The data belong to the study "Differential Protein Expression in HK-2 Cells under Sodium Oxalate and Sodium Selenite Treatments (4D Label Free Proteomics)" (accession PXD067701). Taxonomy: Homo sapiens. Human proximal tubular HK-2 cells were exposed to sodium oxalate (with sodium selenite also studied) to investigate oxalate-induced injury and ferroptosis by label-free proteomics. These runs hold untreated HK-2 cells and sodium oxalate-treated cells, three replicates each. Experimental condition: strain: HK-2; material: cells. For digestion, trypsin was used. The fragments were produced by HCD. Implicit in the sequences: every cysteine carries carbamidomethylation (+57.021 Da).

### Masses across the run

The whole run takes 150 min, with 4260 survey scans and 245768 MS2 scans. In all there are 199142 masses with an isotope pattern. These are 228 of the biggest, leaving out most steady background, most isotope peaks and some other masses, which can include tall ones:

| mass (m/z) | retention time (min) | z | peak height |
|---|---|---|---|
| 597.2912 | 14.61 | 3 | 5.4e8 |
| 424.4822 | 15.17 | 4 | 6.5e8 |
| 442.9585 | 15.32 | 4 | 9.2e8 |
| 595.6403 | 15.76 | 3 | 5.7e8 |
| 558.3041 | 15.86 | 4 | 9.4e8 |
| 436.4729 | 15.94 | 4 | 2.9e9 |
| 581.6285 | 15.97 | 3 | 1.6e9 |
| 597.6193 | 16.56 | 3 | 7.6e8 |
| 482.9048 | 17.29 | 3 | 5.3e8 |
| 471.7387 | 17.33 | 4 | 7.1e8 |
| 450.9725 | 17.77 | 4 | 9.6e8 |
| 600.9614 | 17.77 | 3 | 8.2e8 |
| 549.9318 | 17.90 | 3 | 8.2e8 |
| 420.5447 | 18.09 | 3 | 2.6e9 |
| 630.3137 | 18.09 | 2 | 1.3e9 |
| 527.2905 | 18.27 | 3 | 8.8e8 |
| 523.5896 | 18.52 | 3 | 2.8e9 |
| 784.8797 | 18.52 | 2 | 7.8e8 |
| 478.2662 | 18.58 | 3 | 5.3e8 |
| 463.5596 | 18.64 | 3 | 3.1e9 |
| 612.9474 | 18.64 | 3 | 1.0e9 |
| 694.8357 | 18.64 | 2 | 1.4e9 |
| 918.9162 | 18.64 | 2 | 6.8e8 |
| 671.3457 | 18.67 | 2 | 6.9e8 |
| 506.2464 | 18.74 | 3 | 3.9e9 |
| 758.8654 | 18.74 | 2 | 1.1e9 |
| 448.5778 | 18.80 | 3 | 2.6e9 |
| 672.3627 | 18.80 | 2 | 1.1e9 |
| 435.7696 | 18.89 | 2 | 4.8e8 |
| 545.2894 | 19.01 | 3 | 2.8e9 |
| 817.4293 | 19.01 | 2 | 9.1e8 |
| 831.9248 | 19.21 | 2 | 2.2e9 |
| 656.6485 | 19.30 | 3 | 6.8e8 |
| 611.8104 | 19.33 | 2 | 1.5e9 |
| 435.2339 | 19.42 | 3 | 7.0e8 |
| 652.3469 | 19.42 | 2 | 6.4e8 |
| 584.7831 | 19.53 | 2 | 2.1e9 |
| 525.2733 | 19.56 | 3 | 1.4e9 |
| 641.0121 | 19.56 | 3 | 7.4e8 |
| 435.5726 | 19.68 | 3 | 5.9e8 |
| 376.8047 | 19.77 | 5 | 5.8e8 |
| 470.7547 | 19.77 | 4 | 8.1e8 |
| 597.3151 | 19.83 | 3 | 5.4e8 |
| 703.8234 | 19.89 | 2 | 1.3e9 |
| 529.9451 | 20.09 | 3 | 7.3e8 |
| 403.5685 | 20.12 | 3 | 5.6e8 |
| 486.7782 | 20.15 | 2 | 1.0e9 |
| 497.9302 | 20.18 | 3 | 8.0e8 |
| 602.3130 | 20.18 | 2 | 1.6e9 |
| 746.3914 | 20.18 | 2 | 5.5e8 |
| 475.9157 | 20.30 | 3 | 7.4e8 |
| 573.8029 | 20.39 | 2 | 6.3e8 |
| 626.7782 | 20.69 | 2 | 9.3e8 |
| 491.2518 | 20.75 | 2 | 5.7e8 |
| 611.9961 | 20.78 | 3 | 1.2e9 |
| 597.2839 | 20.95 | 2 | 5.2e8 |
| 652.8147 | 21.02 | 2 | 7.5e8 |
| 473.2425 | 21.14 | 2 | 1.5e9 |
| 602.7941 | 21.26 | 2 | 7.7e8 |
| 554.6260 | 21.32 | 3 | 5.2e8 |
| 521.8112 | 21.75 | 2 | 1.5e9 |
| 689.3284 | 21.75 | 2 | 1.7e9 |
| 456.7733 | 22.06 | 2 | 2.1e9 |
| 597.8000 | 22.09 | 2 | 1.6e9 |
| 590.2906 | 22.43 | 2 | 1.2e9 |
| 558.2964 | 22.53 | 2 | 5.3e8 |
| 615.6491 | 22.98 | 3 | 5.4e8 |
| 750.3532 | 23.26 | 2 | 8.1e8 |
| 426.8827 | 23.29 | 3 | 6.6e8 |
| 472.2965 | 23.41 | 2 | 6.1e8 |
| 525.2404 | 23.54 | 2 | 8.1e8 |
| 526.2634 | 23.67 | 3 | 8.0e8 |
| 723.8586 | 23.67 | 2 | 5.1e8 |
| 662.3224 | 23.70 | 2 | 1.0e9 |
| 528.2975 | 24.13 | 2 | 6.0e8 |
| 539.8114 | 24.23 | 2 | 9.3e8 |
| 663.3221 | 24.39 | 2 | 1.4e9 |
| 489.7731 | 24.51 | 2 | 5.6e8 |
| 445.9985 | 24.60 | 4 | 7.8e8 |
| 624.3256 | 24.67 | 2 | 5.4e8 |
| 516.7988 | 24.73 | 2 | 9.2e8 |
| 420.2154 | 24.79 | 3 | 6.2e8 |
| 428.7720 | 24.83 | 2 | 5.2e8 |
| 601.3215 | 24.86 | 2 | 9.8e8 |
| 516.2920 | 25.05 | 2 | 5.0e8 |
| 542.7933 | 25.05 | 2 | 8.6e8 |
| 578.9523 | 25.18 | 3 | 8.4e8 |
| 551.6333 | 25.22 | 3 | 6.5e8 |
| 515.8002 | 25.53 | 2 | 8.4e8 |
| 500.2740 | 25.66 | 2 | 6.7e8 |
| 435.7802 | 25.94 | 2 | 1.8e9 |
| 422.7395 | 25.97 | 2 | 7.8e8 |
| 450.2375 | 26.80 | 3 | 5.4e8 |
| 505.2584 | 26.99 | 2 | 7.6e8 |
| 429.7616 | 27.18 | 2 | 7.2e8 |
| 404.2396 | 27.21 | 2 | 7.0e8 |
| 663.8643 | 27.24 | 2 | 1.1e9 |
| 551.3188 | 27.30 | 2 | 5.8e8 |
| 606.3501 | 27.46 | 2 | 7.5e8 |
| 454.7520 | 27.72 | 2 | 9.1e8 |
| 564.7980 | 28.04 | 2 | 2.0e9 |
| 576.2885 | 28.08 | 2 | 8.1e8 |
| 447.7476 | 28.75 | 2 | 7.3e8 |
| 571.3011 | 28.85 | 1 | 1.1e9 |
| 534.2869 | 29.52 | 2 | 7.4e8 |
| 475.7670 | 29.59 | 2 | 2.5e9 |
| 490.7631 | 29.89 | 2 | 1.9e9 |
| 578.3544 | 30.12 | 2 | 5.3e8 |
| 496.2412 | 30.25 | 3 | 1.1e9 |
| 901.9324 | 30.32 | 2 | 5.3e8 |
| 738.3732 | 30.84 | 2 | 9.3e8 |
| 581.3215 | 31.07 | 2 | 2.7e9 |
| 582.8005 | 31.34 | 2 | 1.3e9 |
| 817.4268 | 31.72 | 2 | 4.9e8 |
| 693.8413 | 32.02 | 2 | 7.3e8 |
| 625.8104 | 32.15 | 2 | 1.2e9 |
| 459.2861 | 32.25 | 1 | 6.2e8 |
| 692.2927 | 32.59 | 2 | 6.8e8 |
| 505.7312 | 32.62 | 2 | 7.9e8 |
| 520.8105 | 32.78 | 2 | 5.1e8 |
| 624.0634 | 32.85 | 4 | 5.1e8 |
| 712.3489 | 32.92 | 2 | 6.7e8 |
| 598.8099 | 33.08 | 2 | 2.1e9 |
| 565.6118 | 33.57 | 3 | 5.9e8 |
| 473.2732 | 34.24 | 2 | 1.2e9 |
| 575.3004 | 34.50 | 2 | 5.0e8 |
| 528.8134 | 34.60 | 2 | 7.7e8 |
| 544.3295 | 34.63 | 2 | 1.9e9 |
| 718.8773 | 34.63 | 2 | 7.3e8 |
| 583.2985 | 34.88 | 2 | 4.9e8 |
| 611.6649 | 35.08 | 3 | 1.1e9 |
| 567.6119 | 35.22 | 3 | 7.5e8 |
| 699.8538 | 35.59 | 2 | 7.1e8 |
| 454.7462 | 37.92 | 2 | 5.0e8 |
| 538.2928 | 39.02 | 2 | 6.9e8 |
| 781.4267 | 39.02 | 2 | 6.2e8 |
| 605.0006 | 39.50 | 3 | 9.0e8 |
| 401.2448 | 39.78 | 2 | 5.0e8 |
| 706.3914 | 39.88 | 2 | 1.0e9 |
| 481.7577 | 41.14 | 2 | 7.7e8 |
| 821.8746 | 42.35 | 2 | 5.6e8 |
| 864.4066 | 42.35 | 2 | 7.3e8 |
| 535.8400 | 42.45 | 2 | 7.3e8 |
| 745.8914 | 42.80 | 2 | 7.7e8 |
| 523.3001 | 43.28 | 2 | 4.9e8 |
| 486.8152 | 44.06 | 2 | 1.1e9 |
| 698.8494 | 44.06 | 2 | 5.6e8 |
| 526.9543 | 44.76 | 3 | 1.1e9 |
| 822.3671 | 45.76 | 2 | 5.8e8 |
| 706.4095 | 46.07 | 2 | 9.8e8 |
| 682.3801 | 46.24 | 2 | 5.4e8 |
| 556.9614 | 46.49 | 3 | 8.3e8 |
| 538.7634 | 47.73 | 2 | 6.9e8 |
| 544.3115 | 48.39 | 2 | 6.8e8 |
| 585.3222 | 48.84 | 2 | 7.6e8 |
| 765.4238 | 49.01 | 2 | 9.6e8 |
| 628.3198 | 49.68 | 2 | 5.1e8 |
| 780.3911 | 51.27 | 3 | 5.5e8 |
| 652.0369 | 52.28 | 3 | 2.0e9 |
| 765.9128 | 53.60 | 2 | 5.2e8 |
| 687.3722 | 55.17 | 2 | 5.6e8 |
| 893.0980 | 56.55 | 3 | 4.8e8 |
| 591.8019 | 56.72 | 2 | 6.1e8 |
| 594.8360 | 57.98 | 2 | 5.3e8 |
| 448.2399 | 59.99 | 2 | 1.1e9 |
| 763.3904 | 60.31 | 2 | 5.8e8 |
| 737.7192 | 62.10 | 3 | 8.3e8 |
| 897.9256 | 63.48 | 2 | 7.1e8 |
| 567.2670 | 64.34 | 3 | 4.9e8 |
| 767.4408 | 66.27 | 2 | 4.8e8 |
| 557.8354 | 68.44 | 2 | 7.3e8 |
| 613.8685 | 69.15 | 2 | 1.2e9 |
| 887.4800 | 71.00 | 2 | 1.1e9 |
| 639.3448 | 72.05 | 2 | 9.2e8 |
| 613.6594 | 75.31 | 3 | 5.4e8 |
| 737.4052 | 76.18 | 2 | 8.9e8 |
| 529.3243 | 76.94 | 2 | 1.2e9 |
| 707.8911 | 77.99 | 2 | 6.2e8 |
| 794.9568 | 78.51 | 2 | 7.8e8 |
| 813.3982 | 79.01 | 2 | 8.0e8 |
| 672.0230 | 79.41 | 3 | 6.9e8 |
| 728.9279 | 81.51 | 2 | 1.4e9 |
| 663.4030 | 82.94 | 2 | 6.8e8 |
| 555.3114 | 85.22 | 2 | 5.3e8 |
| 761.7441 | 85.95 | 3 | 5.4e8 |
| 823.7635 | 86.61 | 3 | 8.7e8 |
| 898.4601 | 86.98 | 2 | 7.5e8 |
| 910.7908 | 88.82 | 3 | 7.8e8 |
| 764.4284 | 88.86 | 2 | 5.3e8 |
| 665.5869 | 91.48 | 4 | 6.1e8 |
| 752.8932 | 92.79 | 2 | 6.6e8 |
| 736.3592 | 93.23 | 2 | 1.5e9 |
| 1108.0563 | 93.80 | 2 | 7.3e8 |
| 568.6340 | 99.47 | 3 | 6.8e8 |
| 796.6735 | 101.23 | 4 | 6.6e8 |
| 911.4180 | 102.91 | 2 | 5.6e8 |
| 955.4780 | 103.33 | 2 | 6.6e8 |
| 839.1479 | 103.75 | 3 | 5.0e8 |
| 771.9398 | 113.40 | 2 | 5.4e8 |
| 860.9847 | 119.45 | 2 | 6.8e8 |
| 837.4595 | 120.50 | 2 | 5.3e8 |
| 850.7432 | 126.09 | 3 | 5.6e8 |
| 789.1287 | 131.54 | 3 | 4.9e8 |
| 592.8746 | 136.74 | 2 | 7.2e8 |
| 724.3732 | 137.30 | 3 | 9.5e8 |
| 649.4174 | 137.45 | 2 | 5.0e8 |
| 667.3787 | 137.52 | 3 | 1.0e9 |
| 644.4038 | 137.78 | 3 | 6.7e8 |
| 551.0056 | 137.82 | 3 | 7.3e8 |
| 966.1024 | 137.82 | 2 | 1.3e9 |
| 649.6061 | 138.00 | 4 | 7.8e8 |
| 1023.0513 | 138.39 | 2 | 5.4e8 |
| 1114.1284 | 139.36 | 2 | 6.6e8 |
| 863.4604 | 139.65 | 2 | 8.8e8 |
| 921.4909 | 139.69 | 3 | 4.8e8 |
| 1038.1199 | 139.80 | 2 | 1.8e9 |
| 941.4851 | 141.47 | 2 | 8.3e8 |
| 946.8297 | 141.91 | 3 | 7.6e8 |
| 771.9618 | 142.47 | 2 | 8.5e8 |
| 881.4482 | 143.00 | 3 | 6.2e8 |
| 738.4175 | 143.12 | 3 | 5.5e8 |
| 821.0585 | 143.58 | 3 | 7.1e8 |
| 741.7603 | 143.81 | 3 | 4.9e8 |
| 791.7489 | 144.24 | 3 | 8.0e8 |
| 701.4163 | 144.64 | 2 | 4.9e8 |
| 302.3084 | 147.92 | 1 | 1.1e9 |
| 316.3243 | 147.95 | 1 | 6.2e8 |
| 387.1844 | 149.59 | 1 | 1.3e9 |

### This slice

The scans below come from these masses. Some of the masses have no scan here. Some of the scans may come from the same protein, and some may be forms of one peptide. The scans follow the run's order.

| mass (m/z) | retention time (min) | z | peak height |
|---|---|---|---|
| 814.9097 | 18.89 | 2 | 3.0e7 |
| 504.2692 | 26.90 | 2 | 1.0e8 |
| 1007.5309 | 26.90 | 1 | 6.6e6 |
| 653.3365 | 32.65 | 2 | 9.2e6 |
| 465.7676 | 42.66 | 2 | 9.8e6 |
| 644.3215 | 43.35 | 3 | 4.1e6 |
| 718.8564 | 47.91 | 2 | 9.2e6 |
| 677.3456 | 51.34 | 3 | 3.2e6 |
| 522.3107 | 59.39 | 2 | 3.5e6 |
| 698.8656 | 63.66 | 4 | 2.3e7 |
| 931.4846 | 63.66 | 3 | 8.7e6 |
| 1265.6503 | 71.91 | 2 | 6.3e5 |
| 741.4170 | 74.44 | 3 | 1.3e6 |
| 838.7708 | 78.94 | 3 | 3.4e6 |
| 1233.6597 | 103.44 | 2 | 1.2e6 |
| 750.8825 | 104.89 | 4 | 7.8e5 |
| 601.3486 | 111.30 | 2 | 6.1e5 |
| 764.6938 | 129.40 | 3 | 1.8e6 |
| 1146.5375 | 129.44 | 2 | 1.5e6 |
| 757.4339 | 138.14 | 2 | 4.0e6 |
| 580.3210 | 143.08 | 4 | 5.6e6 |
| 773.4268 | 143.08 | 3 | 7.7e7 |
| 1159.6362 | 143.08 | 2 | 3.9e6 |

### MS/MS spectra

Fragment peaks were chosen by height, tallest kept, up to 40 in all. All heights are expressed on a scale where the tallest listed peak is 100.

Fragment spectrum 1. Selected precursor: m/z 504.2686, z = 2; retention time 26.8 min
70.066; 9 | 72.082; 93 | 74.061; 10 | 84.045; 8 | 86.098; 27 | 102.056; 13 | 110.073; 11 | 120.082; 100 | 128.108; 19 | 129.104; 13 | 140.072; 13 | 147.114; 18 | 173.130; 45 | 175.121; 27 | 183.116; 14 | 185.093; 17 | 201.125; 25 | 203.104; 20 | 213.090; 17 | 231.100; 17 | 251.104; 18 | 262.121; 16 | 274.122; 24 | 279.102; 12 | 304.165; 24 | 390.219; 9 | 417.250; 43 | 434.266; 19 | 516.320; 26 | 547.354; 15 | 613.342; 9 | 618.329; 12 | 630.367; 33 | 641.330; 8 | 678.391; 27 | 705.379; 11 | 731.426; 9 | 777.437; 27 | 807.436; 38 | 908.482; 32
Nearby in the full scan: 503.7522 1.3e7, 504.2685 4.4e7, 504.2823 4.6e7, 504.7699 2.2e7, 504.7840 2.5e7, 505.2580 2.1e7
Leading candidate: ETFNVIER
Probability: 99%
Other contenders: -
Identified fragments: 72.082 -> immonium V; 74.061 -> immonium T; 84.045 -> immonium E-H2O; 86.098 -> immonium L/I; 102.056 -> a1; 120.082 -> immonium F; 175.121 -> y1; 203.104 -> a2; 213.090 -> b2-H2O; 231.100 -> b2; 262.121 -> int. FN; 304.165 -> y2; 417.250 -> y3; 516.320 -> y4; 613.342 -> y5-NH3; 630.367 -> y5; 777.437 -> y6

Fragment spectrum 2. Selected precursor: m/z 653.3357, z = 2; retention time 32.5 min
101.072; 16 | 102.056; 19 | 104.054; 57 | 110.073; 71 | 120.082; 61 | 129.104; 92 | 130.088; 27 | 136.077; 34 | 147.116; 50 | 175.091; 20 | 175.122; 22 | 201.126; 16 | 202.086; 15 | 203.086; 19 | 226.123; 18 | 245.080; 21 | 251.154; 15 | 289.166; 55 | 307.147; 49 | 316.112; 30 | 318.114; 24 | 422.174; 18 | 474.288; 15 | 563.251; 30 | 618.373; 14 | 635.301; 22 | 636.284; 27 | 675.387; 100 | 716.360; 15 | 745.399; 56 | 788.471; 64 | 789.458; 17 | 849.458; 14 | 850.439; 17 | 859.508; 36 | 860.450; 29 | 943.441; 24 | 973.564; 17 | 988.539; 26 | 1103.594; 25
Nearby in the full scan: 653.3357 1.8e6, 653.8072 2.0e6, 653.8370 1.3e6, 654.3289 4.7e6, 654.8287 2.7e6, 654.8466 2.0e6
Leading candidate: MADEALGSGLVSR
Probability: 99%
Other contenders: -
Identified fragments: 102.056 -> immonium E; 104.054 -> immonium M; 175.091 -> a2; 175.122 -> y1; 202.086 -> int. GSG; 203.086 -> b2; 318.114 -> b3; 618.373 -> y6; 675.387 -> y7; 788.471 -> y8; 859.508 -> y9; 988.539 -> y10; 1103.594 -> y11

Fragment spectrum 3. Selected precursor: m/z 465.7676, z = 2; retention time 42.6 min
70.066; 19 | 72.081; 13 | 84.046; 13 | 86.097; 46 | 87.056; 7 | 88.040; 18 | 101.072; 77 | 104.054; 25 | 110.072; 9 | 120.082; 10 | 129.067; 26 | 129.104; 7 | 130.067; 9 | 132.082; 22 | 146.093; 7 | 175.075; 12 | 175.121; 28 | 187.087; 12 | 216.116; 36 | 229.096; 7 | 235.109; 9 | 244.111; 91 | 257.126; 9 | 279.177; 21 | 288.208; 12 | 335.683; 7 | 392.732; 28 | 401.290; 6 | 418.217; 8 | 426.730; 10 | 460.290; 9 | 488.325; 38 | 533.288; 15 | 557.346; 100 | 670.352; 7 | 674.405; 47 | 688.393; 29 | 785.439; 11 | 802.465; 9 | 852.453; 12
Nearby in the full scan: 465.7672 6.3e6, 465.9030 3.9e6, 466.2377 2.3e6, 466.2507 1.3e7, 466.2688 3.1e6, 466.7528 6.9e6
Leading candidate: GAQWSILR
Probability: 99%
Other contenders: -
Identified fragments: 84.046 -> immonium Q-NH3; 86.097 -> immonium L/I; 101.072 -> a2; 129.067 -> b2; 175.121 -> y1; 257.126 -> b3; 288.208 -> y2; 392.732 -> y6-H2O 2+; 401.290 -> y3; 488.325 -> y4; 674.405 -> y5; 785.439 -> y6-NH3; 802.465 -> y6

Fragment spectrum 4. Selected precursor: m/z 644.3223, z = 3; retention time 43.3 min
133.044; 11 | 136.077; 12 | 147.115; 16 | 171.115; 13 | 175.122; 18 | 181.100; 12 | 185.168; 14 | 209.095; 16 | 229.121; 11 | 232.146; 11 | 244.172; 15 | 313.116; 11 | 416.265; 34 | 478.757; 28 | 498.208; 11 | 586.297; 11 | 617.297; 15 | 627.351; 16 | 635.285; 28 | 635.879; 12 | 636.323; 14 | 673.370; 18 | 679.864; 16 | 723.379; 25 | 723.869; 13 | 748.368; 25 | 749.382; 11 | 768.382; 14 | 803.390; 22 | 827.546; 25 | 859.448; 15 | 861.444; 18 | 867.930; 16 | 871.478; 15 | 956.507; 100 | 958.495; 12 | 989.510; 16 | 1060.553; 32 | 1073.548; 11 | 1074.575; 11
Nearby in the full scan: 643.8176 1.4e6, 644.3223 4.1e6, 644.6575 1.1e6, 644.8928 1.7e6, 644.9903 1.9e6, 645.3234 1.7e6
Leading candidate: EPVCSGLQAQILHCYR
Probability: 99%
Other contenders: -
Identified fragments: 133.044 -> immonium C(cam); 136.077 -> immonium Y; 175.122 -> y1; 209.095 -> b2-H2O; 498.208 -> y3; 586.297 -> y9-NH3 2+; 635.285 -> y4; 679.864 -> y11 2+; 723.379 -> y12 2+; 748.368 -> y5; 803.390 -> y13 2+; 861.444 -> y6; 989.510 -> y7; 1060.553 -> y8

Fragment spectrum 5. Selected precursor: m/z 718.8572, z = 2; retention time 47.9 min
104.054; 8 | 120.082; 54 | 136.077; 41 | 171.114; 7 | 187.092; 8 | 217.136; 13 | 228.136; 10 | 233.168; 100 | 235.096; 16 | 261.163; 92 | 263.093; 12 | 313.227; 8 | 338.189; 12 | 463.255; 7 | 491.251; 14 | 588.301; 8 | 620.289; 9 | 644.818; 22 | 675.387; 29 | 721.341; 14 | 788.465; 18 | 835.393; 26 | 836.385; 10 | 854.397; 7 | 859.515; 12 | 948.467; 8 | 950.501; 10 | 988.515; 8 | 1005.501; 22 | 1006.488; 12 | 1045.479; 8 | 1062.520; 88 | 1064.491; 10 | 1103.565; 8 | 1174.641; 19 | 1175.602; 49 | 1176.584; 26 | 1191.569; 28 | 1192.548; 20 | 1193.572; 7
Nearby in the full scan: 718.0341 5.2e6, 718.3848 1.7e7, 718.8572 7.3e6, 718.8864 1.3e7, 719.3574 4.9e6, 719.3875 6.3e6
Relative to scan 2, this peptide measures about 131.04 Da heavier. The peaks in common include scan 2's y7, y8 and y9.
Leading candidate: MMADEALGSGLVSR
Probability: 90%
Other contenders: -
Identified fragments: 104.054 -> immonium M; 235.096 -> a2; 263.093 -> b2; 338.189 -> y7 2+; 644.818 -> y13-NH3 2+; 675.387 -> y7; 788.465 -> y8; 859.515 -> y9; 1103.565 -> y11
Likely interfering peptide: LFIGGLNTETNEK/2 at m/z 718.39, with 261.163 -> b2; 491.251 -> y4; 620.289 -> y5; 721.341 -> y6; 948.467 -> y8; 1062.520 -> y10; 1175.602 -> y11

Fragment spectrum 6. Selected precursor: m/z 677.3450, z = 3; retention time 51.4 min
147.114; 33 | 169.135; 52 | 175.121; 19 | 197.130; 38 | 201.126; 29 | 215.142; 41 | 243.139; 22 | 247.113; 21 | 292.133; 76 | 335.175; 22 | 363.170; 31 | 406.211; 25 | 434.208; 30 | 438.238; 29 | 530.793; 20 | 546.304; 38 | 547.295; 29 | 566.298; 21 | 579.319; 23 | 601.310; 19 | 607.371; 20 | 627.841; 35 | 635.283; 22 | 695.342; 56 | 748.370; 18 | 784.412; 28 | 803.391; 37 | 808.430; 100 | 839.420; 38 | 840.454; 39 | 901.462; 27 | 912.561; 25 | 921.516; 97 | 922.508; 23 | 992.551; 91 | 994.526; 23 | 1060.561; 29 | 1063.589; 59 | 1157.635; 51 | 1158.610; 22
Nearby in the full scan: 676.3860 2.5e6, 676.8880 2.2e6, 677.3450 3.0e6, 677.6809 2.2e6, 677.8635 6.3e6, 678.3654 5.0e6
Relative to scan 4, the neutral mass is about 99.07 Da heavier. Recurring here: scan 4's y1, y4, y5, y8 and y13 2+.
Leading candidate: VEPVCSGLQAQILHCYR
Probability: 90%
Other contenders: -
Identified fragments: 175.121 -> y1; 201.126 -> a2; 601.310 -> y15 3+; 635.283 -> y4; 748.370 -> y5; 803.391 -> y13 2+; 901.462 -> y15 2+; 1060.561 -> y8

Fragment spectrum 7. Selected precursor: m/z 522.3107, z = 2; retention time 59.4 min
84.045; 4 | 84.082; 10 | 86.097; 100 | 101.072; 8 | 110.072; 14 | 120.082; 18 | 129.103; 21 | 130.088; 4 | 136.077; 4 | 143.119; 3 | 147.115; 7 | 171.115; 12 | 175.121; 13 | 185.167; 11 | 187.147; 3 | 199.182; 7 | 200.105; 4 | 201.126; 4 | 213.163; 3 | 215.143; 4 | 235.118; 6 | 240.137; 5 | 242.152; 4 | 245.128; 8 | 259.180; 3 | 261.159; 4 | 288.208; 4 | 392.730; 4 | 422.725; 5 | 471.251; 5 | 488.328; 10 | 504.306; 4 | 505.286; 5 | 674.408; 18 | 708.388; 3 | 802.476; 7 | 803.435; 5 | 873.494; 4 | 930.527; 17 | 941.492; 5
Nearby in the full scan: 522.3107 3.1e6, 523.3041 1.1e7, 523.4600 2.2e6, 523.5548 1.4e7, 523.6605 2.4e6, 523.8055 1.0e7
Compared with scan 3, the neutral mass is about 113.09 Da heavier. Recurring here: that scan's y1, y2, y4, y5 and y6. Shifted by that mass: that scan's b2 to 242.152 (b3 here).
Leading candidate: IGAQWSILR
Probability: 99%
Other contenders: -
Identified fragments: 84.045 -> immonium Q-NH3; 86.097 -> immonium L/I; 101.072 -> immonium Q; 143.119 -> a2; 171.115 -> b2; 175.121 -> y1; 200.105 -> int. AQ; 201.126 -> int. SI; 242.152 -> b3; 288.208 -> y2; 392.730 -> y6-H2O 2+; 488.328 -> y4; 674.408 -> y5; 802.476 -> y6; 873.494 -> y7; 930.527 -> y8

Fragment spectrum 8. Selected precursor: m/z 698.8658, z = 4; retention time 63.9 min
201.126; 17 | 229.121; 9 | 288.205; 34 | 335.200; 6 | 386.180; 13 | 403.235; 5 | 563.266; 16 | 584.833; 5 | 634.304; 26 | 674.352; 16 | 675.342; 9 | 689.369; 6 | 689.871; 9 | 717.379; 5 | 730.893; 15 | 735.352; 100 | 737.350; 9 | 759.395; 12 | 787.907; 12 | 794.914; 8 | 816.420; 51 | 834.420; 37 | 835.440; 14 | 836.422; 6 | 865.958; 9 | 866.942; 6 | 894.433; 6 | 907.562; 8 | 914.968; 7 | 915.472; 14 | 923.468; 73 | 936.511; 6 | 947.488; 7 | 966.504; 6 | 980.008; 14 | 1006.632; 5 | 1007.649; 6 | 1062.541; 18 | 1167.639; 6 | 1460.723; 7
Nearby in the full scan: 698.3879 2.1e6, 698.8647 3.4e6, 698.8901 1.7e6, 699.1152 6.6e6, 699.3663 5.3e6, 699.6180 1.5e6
Leading candidate: CPKPVIAAVHGGCIGGGVDLVTACDIR
Probability: 99%
Other contenders: -
Identified fragments: 201.126 -> int. VT; 229.121 -> int. DL; 288.205 -> y2; 403.235 -> y3; 563.266 -> y4; 634.304 -> y5; 730.893 -> b14 2+; 735.352 -> y6; 759.395 -> b15 2+; 787.907 -> b16 2+; 816.420 -> b17 2+; 834.420 -> y7; 865.958 -> b18 2+; 923.468 -> b19 2+; 980.008 -> b20 2+; 1062.541 -> y9

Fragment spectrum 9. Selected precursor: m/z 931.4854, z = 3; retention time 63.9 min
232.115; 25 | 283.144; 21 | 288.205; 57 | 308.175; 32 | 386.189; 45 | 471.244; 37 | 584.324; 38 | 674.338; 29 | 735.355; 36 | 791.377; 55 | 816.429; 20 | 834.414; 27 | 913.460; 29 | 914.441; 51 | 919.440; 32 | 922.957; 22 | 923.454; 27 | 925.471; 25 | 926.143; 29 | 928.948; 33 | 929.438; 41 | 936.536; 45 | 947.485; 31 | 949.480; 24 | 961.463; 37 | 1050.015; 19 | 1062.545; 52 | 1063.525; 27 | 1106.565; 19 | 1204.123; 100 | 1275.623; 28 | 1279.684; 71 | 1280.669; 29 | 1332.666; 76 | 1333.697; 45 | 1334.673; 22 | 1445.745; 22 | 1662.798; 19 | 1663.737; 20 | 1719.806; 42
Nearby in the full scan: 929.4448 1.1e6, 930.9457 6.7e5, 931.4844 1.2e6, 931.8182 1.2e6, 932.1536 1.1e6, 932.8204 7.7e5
Same neutral mass as scan 8, at another charge and at about the same time. Shared peaks include that scan's b19 2+, y2, y6, y7 and y9.
Leading candidate: CPKPVIAAVHGGCIGGGVDLVTACDIR
Probability: 90%
Other contenders: -
Identified fragments: 283.144 -> b5-NH3 2+; 288.205 -> y2; 308.175 -> int. AVH; 386.189 -> b3; 674.338 -> b13 2+; 735.355 -> y6; 834.414 -> y7; 914.441 -> b19-H2O 2+; 923.454 -> b19 2+; 925.471 -> prec-H2O 3+; 928.948 -> y18 2+; 936.536 -> b9; 947.485 -> y8; 1062.545 -> y9; 1106.565 -> b23-H2O 2+; 1204.123 -> y24 2+; 1275.623 -> y12; 1332.666 -> y13; 1445.745 -> y14; 1662.798 -> y16; 1719.806 -> y17

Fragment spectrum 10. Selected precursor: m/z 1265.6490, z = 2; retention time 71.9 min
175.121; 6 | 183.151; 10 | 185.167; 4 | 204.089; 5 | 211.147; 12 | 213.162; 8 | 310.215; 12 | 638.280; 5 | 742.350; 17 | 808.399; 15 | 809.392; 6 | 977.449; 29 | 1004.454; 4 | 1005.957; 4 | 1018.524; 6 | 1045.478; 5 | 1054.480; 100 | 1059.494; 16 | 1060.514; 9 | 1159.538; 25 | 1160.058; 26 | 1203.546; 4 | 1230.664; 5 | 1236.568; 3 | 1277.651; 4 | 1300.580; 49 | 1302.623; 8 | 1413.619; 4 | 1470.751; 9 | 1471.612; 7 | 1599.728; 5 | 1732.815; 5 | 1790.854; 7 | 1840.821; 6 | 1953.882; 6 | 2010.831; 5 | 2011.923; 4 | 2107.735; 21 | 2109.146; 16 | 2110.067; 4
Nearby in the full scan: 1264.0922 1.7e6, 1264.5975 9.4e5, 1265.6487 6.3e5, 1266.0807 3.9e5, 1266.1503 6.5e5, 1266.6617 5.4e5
Leading candidate: IVPLPGP(ox)P(ox)GAEGLPGSP(ox)GFP(ox)GPQGDR
Probability: 35%
Other contenders: anything else, probability 65%
Identified fragments: 175.121 -> y1; 185.167 -> a2; 213.162 -> b2; 310.215 -> b3; 742.350 -> y7; 977.449 -> y20 2+; 1005.957 -> y21 2+; 1045.478 -> y22-H2O 2+; 1054.480 -> y22 2+; 1059.494 -> y10; 1159.538 -> y24 2+; 1203.546 -> y12; 1230.664 -> b13; 1300.580 -> y13; 1599.728 -> y16; 1840.821 -> y19; 1953.882 -> y20

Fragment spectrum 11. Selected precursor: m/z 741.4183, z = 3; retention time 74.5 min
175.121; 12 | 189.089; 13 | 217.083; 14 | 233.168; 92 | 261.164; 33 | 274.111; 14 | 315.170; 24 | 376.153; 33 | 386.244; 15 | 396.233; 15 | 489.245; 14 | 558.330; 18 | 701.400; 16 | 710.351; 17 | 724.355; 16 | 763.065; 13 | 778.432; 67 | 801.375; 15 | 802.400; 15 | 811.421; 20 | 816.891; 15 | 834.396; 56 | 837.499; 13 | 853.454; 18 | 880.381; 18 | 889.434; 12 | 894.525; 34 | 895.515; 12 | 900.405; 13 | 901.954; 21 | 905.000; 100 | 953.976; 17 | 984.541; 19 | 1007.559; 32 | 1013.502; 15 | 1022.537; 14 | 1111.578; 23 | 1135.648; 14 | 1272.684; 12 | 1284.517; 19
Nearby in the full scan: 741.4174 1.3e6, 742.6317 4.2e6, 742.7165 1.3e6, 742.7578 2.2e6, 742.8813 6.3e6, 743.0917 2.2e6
Leading candidate: GSIGVPGVPGEHGAIGPPGLQGIR
Probability: 90%
Other contenders: -
Identified fragments: 175.121 -> y1; 315.170 -> b4; 396.233 -> b5-H2O; 701.400 -> y14 2+; 778.432 -> y16 2+; 837.499 -> y8; 894.525 -> y9; 905.000 -> y19 2+; 1135.648 -> y12

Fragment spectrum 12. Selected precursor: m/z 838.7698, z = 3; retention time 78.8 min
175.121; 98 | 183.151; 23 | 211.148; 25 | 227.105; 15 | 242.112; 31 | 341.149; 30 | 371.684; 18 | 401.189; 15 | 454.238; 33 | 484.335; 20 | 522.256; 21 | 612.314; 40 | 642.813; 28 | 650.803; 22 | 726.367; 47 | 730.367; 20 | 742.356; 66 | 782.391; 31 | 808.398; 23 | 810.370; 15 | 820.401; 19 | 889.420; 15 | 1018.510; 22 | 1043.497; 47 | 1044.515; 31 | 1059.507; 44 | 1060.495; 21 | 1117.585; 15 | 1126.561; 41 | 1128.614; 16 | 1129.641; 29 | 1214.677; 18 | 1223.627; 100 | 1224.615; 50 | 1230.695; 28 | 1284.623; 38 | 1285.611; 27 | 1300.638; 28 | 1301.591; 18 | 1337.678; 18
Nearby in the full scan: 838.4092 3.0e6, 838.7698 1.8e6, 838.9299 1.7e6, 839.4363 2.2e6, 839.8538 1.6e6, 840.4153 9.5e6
Leading candidate: IVPLP(ox)GPP(ox)GAEGLPGSPGFP(ox)GPQGDR
Probability: 30%
Other contenders: anything else, probability 70%
Identified fragments: 175.121 -> y1; 371.684 -> y7 2+; 522.256 -> y10 2+; 642.813 -> y13 2+; 742.356 -> y7; 889.420 -> y8; 1043.497 -> y10; 1117.585 -> b12; 1230.695 -> b13; 1284.623 -> y13

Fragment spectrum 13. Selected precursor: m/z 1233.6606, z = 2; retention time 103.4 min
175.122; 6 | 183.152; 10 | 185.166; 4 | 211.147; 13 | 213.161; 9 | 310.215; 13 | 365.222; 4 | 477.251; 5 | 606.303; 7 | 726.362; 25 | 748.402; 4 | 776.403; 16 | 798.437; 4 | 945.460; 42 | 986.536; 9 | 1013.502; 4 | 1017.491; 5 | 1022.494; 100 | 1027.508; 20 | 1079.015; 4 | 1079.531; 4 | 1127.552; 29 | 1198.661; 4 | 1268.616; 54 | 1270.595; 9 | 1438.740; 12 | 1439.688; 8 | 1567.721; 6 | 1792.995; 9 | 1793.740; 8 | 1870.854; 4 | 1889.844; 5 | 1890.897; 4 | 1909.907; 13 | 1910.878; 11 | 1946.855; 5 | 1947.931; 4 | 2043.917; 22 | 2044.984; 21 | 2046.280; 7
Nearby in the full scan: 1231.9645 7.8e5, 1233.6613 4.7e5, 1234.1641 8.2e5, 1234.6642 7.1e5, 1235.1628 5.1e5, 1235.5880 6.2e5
Leading candidate: IVPLPGPPGAEGLPGSPGFPGPQGDR
Probability: 90%
Other contenders: -
Identified fragments: 175.122 -> y1; 183.152 -> int. PL-CO; 185.166 -> a2; 211.147 -> int. PL; 213.161 -> b2; 310.215 -> b3; 365.222 -> int. PLPG; 477.251 -> int. PGPPGA; 726.362 -> y7; 945.460 -> y20 2+; 1013.502 -> y22-H2O 2+; 1022.494 -> y22 2+; 1027.508 -> y10; 1127.552 -> y24 2+; 1198.661 -> b13; 1268.616 -> y13; 1438.740 -> y15; 1567.721 -> y16

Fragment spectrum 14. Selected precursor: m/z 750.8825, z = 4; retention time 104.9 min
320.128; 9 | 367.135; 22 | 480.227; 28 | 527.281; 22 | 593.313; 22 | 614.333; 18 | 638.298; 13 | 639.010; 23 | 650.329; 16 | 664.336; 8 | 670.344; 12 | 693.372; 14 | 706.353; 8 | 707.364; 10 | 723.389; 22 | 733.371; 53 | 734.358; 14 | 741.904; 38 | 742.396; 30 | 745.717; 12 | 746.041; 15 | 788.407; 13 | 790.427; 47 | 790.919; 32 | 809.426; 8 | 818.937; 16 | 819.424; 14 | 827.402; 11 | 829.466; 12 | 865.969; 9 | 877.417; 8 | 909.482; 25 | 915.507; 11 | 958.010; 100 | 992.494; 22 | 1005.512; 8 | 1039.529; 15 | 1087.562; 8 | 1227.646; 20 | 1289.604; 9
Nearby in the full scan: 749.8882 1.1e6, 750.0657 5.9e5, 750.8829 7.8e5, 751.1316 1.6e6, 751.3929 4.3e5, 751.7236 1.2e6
Leading candidate: GFPGPPGPDGLPGSMGPPGTPSVDHGFLVTR
Probability: 60%
Other contenders: anything else, probability 40%
Identified fragments: 527.281 -> y15 3+; 614.333 -> y11 2+; 670.344 -> y20 3+; 693.372 -> y13 2+; 707.364 -> b8; 733.371 -> y14-NH3 2+; 741.904 -> y14 2+; 790.427 -> y15 2+; 818.937 -> y16 2+; 829.466 -> y7; 992.494 -> b11; 1227.646 -> y11

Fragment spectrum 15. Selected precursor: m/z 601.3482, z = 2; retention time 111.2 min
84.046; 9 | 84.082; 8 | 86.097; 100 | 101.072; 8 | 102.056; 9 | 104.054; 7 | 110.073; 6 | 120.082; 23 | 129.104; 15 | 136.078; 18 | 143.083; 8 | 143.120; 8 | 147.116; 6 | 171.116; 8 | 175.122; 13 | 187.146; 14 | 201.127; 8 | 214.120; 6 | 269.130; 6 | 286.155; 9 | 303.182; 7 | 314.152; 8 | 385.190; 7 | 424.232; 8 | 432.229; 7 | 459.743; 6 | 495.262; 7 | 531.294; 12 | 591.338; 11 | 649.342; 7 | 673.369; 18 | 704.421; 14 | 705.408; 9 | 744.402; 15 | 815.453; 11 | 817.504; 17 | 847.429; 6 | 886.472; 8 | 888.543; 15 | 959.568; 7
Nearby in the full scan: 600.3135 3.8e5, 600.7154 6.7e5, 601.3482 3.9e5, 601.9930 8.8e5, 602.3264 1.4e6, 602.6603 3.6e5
Leading candidate: GGGAAALLATMLR
Probability: 99%
Other contenders: -
Identified fragments: 86.097 -> immonium L/I; 104.054 -> immonium M; 143.083 -> int. AA; 175.122 -> y1; 214.120 -> int. AAA; 286.155 -> a5; 314.152 -> b5; 385.190 -> b6; 591.338 -> y5; 704.421 -> y6; 817.504 -> y7; 888.543 -> y8; 959.568 -> y9

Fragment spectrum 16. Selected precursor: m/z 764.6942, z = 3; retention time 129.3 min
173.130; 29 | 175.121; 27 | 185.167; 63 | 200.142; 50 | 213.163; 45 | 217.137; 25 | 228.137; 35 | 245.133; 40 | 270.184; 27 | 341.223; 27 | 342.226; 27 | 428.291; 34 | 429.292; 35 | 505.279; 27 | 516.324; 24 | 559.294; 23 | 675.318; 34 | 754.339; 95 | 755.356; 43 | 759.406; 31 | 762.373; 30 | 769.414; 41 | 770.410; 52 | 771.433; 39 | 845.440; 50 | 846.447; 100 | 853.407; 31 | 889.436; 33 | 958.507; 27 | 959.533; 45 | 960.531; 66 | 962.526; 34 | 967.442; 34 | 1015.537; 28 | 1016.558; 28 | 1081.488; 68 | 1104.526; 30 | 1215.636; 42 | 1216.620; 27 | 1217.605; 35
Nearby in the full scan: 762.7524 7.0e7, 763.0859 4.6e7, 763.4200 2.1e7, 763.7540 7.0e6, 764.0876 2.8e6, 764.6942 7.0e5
Leading candidate: STMPFLFCNINNVCNFASR
Probability: 90%
Other contenders: -
Identified fragments: 175.121 -> y1; 754.339 -> y6; 853.407 -> y7; 967.442 -> y8; 1081.488 -> y9

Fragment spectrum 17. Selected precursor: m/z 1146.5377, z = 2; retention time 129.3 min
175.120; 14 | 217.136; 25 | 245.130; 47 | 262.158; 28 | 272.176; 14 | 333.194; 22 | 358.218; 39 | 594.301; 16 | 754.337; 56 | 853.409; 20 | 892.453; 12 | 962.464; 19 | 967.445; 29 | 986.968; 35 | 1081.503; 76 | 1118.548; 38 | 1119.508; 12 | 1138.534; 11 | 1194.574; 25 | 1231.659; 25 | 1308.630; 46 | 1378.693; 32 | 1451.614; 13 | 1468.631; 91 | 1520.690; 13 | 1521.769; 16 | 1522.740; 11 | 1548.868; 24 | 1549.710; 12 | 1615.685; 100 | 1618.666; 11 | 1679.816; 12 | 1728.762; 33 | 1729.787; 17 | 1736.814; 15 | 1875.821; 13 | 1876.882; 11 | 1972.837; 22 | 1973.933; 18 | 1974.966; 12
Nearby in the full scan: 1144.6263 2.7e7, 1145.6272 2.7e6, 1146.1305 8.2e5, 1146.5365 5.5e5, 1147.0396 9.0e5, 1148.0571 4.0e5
Same neutral mass as scan 16, at another charge and at about the same time. The peaks in common include that scan's y1, y6, y7, y8 and y9.
Leading candidate: STMPFLFCNINNVCNFASR
Probability: 99%
Other contenders: -
Identified fragments: 175.120 -> y1; 245.130 -> y2-NH3; 333.194 -> y3; 358.218 -> int. PFL; 594.301 -> y5; 754.337 -> y6; 853.409 -> y7; 967.445 -> y8; 986.968 -> y16 2+; 1081.503 -> y9; 1194.574 -> y10; 1308.630 -> y11; 1451.614 -> y12-NH3; 1468.631 -> y12; 1520.690 -> b13-H2O; 1615.685 -> y13; 1728.762 -> y14

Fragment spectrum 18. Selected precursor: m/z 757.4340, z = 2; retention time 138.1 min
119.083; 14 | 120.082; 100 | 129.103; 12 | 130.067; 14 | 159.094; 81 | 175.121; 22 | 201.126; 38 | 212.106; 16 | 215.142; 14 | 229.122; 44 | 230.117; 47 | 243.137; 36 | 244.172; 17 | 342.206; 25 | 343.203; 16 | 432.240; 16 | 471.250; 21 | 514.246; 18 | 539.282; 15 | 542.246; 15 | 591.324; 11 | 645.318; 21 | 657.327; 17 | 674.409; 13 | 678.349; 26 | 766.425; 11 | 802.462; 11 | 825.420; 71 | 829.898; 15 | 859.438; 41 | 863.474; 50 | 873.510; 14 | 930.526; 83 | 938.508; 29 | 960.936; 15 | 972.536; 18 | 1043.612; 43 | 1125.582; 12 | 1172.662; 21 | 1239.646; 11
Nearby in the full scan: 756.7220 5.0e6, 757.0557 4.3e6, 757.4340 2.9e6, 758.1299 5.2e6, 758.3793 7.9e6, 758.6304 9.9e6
Against scan 7, the neutral mass is about 470.25 Da heavier. Recurring here: scan 7's y1, y5, y6, y7 and y8.
Leading candidate: DILEIGAQWSILR
Probability: 99%
Other contenders: -
Identified fragments: 159.094 -> immonium W; 175.121 -> y1; 201.126 -> a2; 229.122 -> b2; 342.206 -> b3; 471.250 -> b4; 674.409 -> y5; 802.462 -> y6; 873.510 -> y7; 930.526 -> y8; 1043.612 -> y9; 1172.662 -> y10

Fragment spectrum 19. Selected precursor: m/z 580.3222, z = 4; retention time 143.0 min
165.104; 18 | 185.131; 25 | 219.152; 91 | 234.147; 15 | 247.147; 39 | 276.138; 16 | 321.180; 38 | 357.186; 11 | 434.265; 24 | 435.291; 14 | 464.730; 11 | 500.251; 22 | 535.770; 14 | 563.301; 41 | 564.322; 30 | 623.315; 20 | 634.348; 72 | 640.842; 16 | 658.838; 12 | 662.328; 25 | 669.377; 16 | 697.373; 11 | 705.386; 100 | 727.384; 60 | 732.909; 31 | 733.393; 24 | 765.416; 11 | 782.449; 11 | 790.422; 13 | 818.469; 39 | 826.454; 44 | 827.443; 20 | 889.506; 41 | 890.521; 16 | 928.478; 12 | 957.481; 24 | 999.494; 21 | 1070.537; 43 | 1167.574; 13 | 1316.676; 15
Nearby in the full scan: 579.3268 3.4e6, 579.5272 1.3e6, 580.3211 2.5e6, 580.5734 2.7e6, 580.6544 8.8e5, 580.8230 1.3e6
Leading candidate: VFPDKEVMLDAALALAAEISSK
Probability: 99%
Other contenders: -
Identified fragments: 185.131 -> int. AL; 219.152 -> a2; 234.147 -> y2; 247.147 -> b2; 321.180 -> y3; 434.265 -> y4; 564.322 -> y12-NH3 2+; 623.315 -> b11 2+; 634.348 -> y6; 658.838 -> b12 2+; 705.386 -> y7; 818.469 -> y8; 889.506 -> y9; 928.478 -> b8-H2O; 1316.676 -> b12

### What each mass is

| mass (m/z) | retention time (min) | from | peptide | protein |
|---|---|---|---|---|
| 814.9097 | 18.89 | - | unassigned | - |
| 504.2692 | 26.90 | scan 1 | ETFNVIER | ECH1 |
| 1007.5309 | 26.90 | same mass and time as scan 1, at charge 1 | ETFNVIER | ECH1 |
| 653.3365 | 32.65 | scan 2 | MADEALGSGLVSR | ECH1 |
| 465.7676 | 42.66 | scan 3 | GAQWSILR | PSMD8 |
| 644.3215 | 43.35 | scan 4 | EPVCSGLQAQILHCYR | CHCHD6 |
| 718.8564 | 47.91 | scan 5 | MMADEALGSGLVSR | ECH1 |
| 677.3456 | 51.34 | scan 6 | VEPVCSGLQAQILHCYR | CHCHD6 |
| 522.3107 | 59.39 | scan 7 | IGAQWSILR | PSMD8 |
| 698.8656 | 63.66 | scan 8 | CPKPVIAAVHGGCIGGGVDLVTACDIR | ECH1 |
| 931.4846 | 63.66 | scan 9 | CPKPVIAAVHGGCIGGGVDLVTACDIR | ECH1 |
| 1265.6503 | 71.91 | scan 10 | IVPLPGP(ox)P(ox)GAEGLPGSP(ox)GFP(ox)GPQGDR (only a guess) | COL4A1, if the peptide is right |
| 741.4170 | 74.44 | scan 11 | GSIGVPGVPGEHGAIGPPGLQGIR | COL4A1 |
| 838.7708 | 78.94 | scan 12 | IVPLP(ox)GPP(ox)GAEGLPGSPGFP(ox)GPQGDR (only a guess) | COL4A1, if the peptide is right |
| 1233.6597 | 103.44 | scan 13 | IVPLPGPPGAEGLPGSPGFPGPQGDR | COL4A1 |
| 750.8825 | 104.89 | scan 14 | GFPGPPGPDGLPGSMGPPGTPSVDHGFLVTR (uncertain) | COL4A1, if the peptide is right |
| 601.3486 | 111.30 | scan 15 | GGGAAALLATMLR | DAGLB |
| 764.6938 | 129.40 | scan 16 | STMPFLFCNINNVCNFASR | COL4A1 |
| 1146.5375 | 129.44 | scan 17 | STMPFLFCNINNVCNFASR | COL4A1 |
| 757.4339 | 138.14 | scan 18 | DILEIGAQWSILR | PSMD8 |
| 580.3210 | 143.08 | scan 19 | VFPDKEVMLDAALALAAEISSK | ECH1 |
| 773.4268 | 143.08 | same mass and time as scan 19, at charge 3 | VFPDKEVMLDAALALAAEISSK | ECH1 |
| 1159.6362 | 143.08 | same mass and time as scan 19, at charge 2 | VFPDKEVMLDAALALAAEISSK | ECH1 |

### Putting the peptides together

- Scans 1, 2, 5, 8, 9 and 19: 5 peptides of Delta(3,5)-Delta(2,4)-dienoyl-CoA isomerase, mitochondrial (ECH1, Q13011). These scans cover residues 151-185 and 232-267 of its 328 residues.
- Scans 3, 7 and 18: 3 peptides of 26S proteasome non-ATPase regulatory subunit 8 (PSMD8, P48556). These scans cover residues 146-158 of its 350 residues.
- Scans 4 and 6: 2 peptides of MICOS complex subunit MIC25 (CHCHD6, Q9BRQ6). These scans cover residues 193-209 of its 235 residues.
- Scans 11, 13, 16 and 17: 3 peptides of Collagen alpha-1(IV) chain (COL4A1, P02462). These scans cover residues 641-666, 758-781 and 1498-1516 of its 1669 residues. Scans 10, 12 and 14 may belong here too.